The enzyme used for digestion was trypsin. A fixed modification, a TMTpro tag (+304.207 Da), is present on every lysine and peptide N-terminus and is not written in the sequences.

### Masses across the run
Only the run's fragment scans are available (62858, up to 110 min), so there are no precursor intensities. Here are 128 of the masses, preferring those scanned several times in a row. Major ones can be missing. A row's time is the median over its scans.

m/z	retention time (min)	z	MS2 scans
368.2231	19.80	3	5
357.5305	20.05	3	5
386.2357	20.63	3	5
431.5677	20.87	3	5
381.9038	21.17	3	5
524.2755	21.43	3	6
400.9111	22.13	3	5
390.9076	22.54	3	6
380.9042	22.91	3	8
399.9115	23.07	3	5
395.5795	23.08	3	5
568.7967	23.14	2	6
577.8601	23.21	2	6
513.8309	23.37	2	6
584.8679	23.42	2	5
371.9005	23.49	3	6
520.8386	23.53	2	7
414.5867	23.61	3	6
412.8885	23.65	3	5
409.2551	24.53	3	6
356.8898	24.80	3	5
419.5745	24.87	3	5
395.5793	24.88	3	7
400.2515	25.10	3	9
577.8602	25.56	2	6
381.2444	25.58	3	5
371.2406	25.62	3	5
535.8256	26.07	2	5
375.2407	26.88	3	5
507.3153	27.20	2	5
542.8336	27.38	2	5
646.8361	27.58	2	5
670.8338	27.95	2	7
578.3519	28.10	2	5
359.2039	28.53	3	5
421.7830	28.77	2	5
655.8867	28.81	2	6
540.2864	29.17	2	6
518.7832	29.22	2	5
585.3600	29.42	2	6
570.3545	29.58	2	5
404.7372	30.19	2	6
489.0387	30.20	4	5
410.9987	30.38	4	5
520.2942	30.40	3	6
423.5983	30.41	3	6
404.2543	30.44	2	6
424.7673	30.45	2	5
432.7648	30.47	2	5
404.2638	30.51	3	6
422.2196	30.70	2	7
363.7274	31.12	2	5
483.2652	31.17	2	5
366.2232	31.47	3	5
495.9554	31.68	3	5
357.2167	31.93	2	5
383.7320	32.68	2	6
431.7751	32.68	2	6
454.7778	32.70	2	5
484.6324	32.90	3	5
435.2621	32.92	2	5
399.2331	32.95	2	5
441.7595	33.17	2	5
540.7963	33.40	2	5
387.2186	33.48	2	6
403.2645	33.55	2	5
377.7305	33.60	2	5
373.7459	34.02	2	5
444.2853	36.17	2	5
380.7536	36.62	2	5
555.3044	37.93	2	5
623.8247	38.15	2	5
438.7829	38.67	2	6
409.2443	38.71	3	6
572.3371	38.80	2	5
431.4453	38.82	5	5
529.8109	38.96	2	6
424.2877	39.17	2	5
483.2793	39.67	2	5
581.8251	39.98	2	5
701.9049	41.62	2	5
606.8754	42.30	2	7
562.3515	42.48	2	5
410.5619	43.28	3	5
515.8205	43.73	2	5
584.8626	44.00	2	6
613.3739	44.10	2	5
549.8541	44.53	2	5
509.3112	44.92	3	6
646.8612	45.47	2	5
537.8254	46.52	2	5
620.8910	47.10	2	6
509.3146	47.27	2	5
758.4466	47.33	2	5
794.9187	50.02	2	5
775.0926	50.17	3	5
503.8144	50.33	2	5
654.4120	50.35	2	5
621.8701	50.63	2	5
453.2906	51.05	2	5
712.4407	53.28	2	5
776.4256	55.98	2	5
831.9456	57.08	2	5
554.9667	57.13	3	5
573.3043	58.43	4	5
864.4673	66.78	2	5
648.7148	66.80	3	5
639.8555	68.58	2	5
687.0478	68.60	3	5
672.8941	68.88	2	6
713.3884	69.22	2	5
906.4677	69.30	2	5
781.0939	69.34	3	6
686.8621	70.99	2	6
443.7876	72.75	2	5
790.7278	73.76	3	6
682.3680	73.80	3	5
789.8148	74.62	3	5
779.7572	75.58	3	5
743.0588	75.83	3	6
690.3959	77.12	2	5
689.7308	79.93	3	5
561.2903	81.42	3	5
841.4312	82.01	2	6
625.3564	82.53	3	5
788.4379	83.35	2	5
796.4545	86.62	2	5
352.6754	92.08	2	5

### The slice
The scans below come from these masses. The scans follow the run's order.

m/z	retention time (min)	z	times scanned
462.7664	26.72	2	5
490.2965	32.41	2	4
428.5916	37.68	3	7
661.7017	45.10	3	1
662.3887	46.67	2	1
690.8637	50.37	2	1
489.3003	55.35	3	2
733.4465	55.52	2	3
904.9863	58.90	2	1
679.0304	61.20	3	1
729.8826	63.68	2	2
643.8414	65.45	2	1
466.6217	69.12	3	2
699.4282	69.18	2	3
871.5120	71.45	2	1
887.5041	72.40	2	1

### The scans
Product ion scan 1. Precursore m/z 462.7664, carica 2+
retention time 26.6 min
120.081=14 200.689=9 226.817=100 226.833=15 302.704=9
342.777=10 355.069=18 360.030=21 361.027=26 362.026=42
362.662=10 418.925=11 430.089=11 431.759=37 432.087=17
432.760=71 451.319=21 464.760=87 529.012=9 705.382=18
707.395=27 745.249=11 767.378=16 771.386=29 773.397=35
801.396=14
Candidate peptides: no reliable match

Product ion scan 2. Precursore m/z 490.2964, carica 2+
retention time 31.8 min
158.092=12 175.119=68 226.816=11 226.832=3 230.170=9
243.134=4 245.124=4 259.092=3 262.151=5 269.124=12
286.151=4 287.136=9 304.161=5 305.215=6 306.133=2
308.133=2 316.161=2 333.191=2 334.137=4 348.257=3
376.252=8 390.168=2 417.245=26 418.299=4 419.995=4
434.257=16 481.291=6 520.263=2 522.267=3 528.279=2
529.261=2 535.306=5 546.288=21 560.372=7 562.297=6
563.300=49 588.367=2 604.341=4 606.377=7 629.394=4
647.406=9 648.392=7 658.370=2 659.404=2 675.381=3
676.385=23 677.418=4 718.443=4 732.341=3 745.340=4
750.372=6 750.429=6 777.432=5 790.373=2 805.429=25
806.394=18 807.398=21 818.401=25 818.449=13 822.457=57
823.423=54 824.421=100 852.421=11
Candidate peptides: {"AIASASR": "uncertain"}
Assignments: 158.092 y1-NH3, 175.119 y1, 245.124 y2-NH3, 262.151 y2, 305.215 tag ion, 316.161 y3-NH3, 333.191 y3, 348.257 a1, 376.252 b1, 481.291 prec-H2O++, 560.372 b3, 604.341 y6, 629.394 b4-H2O, 647.406 b4, 718.443 b5

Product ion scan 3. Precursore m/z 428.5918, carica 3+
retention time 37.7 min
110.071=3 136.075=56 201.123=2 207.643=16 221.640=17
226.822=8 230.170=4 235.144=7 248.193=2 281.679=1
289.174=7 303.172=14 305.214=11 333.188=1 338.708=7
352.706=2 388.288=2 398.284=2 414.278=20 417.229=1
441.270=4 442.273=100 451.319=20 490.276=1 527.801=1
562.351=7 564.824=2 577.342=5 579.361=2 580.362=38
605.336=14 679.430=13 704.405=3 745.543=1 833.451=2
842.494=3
Candidate peptides: unidentified

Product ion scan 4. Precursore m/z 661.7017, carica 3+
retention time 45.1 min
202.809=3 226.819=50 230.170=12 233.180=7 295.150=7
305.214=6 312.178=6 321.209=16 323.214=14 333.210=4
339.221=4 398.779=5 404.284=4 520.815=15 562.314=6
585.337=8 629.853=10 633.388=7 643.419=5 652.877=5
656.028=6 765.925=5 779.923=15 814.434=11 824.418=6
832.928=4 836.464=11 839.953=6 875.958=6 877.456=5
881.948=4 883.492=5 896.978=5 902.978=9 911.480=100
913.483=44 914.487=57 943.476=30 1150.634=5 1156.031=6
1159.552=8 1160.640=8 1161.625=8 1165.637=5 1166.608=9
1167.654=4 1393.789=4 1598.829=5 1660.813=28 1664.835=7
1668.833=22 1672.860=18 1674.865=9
Candidate peptides: {"SKTDEFNQLHR": "secure"}
Assignments: 295.150 y2-NH3, 305.214 tag ion, 312.178 y2, 520.815 b4++, 585.337 b5++, 656.028 prec-NH3+++, 779.923 b8++, 814.434 y6, 836.464 b9++, 943.476 y7, 1159.552 y9

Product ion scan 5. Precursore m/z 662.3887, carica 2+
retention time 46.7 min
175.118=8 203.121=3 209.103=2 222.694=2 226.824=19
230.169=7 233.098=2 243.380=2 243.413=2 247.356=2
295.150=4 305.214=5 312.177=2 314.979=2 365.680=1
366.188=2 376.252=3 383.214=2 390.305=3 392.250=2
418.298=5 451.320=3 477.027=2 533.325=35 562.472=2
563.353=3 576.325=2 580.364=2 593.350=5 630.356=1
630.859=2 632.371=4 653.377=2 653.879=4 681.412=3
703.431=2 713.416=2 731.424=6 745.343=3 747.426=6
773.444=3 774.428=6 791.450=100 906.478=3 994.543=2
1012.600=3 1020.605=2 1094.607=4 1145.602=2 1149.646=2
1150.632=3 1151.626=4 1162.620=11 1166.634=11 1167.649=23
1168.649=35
Candidate peptides: {"LDPTPIAHR": "secure"}
Assignments: 175.118 y1, 209.103 int. AH, 295.150 y2-NH3, 305.214 tag ion, 312.177 y2, 366.188 y3-NH3, 383.214 y3, 390.305 a1, 418.298 b1, 533.325 b2, 576.325 y5-NH3, 593.350 y5, 653.377 prec-H2O++, 653.879 prec-NH3++, 703.431 a4, 713.416 b4-H2O, 731.424 b4, 773.444 y7-H2O, 774.428 y7-NH3, 791.450 y7, 906.478 y8, 1012.600 b7, 1149.646 b8

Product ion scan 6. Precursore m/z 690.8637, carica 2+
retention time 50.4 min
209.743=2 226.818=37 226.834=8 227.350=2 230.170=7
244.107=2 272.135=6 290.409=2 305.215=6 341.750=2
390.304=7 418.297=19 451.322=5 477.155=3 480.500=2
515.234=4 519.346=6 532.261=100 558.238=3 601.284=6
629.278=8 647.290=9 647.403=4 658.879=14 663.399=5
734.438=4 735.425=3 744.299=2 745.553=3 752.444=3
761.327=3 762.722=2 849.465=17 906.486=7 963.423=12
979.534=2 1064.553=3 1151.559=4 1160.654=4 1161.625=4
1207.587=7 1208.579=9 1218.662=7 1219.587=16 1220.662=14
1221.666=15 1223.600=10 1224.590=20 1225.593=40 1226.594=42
Candidate peptides: {"ITTNN[Deamidated]GWNR": "secure"}
Assignments: 272.135 y2-NH3, 305.215 tag ion, 390.304 a1, 418.297 b1, 515.234 y4-NH3, 519.346 b2, 532.261 y4, 647.290 y5, 734.438 b4, 744.299 y6-NH3, 761.327 y6, 849.465 b5, 906.486 b6, 963.423 y8

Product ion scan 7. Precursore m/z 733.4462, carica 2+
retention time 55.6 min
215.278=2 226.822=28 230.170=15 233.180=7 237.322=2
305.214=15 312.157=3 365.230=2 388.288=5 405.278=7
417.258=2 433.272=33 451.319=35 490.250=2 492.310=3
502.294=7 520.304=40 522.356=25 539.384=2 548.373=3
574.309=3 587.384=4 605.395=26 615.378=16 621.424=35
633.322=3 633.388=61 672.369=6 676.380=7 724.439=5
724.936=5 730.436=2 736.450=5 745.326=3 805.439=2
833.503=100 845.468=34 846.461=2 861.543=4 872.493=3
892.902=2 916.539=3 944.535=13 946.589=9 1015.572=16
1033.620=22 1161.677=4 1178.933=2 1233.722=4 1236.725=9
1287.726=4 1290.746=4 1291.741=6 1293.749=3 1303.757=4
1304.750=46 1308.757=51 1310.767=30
Candidate peptides: {"QSLPDVAK": "secure"}
Assignments: 305.214 tag ion, 312.157 int. PDV, 405.278 a1, 417.258 y5++, 433.272 b1, 451.319 y1, 492.310 a2, 502.294 b2-H2O, 520.304 b2, 522.356 y2, 605.395 a3, 615.378 b3-H2O, 621.424 y3, 633.388 b3, 724.439 prec-H2O++, 724.936 prec-NH3++, 730.436 b4, 736.450 y4, 833.503 y5, 845.468 b5, 916.539 a6, 944.535 b6, 946.589 y6, 1015.572 b7, 1033.620 y7

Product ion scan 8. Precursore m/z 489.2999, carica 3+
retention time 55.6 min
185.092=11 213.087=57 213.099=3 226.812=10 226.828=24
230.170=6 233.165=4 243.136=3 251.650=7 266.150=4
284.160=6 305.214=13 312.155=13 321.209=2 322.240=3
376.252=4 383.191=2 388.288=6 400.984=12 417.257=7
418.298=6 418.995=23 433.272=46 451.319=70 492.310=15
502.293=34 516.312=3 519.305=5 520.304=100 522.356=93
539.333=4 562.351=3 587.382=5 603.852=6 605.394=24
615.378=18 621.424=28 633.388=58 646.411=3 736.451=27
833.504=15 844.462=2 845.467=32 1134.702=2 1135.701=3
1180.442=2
The same neutral mass as scan 7, at another charge and at about the same time. The peaks in common include that scan's b3, b5, y1, y2, y3, y4, y5 and y5++.
Candidate peptides: {"QSLPDVAK": "secure"}
Assignments: 185.092 int. PD-CO, 213.087 int. PD, 305.214 tag ion, 312.155 int. PDV, 383.191 int. PDVA, 417.257 y5++, 433.272 b1, 451.319 y1, 492.310 a2, 502.293 b2-H2O, 520.304 b2, 522.356 y2, 605.394 a3, 615.378 b3-H2O, 621.424 y3, 633.388 b3, 736.451 y4, 833.504 y5, 845.467 b5

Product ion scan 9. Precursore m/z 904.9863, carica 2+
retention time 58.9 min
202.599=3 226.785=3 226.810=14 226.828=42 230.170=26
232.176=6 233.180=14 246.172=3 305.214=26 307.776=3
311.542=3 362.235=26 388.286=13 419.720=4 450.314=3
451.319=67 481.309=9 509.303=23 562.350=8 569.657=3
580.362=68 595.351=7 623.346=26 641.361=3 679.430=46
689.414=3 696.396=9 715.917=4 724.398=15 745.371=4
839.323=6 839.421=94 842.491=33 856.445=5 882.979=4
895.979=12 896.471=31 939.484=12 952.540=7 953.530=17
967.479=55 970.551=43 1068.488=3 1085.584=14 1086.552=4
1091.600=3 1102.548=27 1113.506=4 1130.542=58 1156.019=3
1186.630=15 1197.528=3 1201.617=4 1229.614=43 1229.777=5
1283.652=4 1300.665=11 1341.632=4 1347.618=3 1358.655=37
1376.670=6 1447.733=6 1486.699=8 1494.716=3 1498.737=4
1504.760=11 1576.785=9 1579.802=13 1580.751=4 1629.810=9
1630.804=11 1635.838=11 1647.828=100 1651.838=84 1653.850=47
Candidate peptides: {"GFNTDQYVEK": "secure"}
Assignments: 305.214 tag ion, 362.235 b1, 451.319 y1, 481.309 a2, 509.303 b2, 562.350 y2-H2O, 580.362 y2, 595.351 a3, 623.346 b3, 679.430 y3, 696.396 a4, 724.398 b4, 839.421 b5, 842.491 y4, 895.979 prec-H2O++, 896.471 prec-NH3++, 939.484 a6, 952.540 y5-H2O, 953.530 y5-NH3, 967.479 b6, 970.551 y5, 1085.584 y6, 1102.548 a7, 1113.506 b7-NH3, 1130.542 b7, 1186.630 y7, 1201.617 a8, 1229.614 b8, 1283.652 y8-NH3, 1300.665 y8, 1341.632 b9-NH3, 1358.655 b9, 1447.733 y9

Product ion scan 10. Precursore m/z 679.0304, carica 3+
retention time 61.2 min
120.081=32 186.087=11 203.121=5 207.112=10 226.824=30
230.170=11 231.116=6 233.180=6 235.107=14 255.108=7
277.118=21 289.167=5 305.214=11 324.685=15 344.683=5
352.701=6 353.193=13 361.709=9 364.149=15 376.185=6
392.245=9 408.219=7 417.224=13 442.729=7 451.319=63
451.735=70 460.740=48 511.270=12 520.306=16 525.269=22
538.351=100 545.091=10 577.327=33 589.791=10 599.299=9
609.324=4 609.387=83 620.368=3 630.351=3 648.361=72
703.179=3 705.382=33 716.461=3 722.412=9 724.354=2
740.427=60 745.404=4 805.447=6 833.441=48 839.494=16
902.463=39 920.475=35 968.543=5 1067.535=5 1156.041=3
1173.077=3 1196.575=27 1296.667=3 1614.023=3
Candidate peptides: {"SQGAGQSFEVMASK": "secure"}
Assignments: 120.081 imm(F), 186.087 int. QG, 203.121 int. VM-CO, 207.112 int. SF-CO, 231.116 int. VM, 235.107 int. SF, 277.118 int. FE, 305.214 tag ion, 361.709 y4-H2O++, 364.149 int. SFE, 376.185 int. FEV, 392.245 b1, 451.319 y1, 520.306 b2, 538.351 y2, 577.327 b3, 609.387 y3, 620.368 a4, 630.351 b4-H2O, 648.361 b4, 705.382 b5, 722.412 y4-H2O, 740.427 y4, 805.447 a6, 833.441 b6, 839.494 y5, 902.463 b7-H2O, 920.475 b7, 968.543 y6, 1067.535 b8, 1196.575 b9

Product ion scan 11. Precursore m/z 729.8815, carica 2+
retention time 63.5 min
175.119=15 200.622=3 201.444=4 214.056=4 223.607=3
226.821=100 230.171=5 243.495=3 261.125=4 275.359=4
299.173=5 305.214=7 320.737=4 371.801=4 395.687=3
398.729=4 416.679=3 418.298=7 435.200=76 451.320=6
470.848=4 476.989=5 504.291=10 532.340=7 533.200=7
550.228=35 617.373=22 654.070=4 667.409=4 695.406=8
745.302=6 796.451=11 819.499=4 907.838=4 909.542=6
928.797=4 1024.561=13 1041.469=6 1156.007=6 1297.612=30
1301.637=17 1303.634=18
Candidate peptides: {"LNYTIN[Deamidated]MER": "secure"}
Assignments: 175.119 y1, 305.214 tag ion, 418.298 b1, 435.200 y3, 532.340 b2, 533.200 y4-NH3, 550.228 y4, 667.409 a3, 695.406 b3, 796.451 b4, 909.542 b5, 1024.561 b6, 1041.469 y8

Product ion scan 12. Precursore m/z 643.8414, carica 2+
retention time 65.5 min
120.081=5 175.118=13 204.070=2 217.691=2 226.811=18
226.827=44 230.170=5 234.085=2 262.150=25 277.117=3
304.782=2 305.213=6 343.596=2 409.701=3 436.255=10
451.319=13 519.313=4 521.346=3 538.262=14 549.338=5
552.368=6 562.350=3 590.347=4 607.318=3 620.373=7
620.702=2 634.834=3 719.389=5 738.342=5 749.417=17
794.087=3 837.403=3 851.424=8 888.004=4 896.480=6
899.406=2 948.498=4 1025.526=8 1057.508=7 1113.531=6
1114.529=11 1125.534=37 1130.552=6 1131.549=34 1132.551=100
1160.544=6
Candidate peptides: {"MIAEFESR": "secure"}
Assignments: 120.081 imm(F), 175.118 y1, 262.150 y2, 305.213 tag ion, 436.255 b1, 521.346 a2, 538.262 y4, 549.338 b2, 620.373 b3, 634.834 prec-H2O++, 738.342 y6, 749.417 b4, 851.424 y7, 896.480 b5, 1025.526 b6

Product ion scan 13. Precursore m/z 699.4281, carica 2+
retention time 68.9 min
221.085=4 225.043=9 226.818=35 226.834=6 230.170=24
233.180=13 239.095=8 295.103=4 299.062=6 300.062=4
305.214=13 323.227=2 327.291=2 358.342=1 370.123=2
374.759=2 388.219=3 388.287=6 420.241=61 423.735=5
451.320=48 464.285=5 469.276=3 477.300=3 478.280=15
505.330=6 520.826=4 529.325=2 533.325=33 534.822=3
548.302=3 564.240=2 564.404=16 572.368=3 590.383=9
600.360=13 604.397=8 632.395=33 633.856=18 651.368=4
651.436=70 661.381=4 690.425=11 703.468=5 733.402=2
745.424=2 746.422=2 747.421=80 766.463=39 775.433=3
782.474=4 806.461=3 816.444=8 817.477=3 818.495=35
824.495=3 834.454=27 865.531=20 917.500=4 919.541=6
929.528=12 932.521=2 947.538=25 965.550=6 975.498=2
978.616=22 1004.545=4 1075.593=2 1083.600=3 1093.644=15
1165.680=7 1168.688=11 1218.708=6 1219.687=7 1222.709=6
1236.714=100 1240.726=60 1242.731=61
Candidate peptides: {"DLVDSLK": "secure"}
Assignments: 305.214 tag ion, 420.241 b1, 451.320 y1, 505.330 a2, 533.325 b2, 564.404 y2, 604.397 a3, 632.395 b3, 651.436 y3, 690.425 prec-H2O++, 747.421 b4, 766.463 y4, 806.461 a5, 816.444 b5-H2O, 834.454 b5, 865.531 y5, 919.541 a6, 929.528 b6-H2O, 947.538 b6, 978.616 y6

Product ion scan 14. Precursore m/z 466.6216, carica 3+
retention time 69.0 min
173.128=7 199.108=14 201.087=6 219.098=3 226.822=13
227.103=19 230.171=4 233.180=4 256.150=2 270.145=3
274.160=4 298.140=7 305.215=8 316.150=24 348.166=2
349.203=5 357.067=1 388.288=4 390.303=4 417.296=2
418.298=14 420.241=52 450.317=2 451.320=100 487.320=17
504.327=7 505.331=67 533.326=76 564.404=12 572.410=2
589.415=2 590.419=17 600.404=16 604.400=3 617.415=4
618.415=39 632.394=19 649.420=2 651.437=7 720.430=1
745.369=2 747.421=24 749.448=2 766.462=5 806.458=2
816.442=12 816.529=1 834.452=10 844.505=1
Same neutral mass as scan 13, in a different charge state and at about the same time. Shared peaks include that scan's b2, b3, b4, b5, y1, y2, y3 and y4.
Candidate peptides: {"DLVDSLK": "secure"}
Assignments: 298.140 int. DSL-H2O, 305.215 tag ion, 316.150 int. DSL, 420.241 b1, 451.320 y1, 505.331 a2, 533.326 b2, 564.404 y2, 604.400 a3, 632.394 b3, 651.437 y3, 747.421 b4, 766.462 y4, 806.458 a5, 816.442 b5-H2O, 834.452 b5

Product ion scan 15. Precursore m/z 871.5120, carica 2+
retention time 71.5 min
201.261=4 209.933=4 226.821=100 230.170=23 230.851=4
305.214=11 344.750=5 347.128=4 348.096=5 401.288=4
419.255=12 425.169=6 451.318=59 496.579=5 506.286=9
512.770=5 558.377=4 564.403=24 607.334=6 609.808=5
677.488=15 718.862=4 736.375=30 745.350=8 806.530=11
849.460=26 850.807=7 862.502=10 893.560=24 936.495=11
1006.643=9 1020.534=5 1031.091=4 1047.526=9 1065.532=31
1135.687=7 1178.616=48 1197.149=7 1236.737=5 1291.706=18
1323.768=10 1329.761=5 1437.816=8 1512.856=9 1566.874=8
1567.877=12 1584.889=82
Candidate peptides: {"NSTEISELIK": "secure"}
Assignments: 305.214 tag ion, 419.255 b1, 451.318 y1, 506.286 b2, 564.403 y2, 607.334 b3, 677.488 y3, 736.375 b4, 806.530 y4, 849.460 b5, 862.502 prec-H2O++, 893.560 y5, 936.495 b6, 1006.643 y6, 1047.526 b7-H2O, 1065.532 b7, 1135.687 y7, 1178.616 b8, 1236.737 y8, 1291.706 b9, 1323.768 y9

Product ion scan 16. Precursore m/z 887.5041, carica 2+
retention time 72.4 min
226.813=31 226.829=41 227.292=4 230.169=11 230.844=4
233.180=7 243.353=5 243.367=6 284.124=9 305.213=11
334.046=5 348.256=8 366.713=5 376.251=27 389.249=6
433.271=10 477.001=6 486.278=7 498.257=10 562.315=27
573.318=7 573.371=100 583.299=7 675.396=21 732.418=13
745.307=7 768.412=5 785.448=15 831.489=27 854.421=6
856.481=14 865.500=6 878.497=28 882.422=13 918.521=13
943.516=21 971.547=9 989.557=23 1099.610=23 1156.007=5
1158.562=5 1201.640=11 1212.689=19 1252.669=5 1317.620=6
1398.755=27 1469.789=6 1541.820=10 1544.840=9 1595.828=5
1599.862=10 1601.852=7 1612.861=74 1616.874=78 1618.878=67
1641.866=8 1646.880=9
Candidate peptides: {"AGELGVSAPDALTLR": "secure"}
Assignments: 284.124 int. APD, 305.213 tag ion, 348.256 a1, 376.251 b1, 389.249 y3, 433.271 b2, 498.257 int. PDALT, 562.315 b3, 573.371 y5, 675.396 b4, 732.418 b5, 785.448 y7, 831.489 b6, 856.481 y8, 878.497 prec-H2O++, 918.521 b7, 943.516 y9, 971.547 b8-H2O, 989.557 b8, 1099.610 y11, 1201.640 b10, 1212.689 y12, 1398.755 y14

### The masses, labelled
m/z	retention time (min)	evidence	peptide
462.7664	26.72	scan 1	unassigned
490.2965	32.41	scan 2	AIASASR (uncertain)
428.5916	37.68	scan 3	unassigned
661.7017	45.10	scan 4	SKTDEFNQLHR
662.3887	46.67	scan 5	LDPTPIAHR
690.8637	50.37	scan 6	ITTNN[Deamidated]GWNR
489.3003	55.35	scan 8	QSLPDVAK
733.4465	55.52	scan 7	QSLPDVAK
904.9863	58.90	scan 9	GFNTDQYVEK
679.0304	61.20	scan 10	SQGAGQSFEVMASK
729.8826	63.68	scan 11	LNYTIN[Deamidated]MER
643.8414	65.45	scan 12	MIAEFESR
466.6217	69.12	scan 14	DLVDSLK
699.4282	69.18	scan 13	DLVDSLK
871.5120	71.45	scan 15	NSTEISELIK
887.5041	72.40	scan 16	AGELGVSAPDALTLR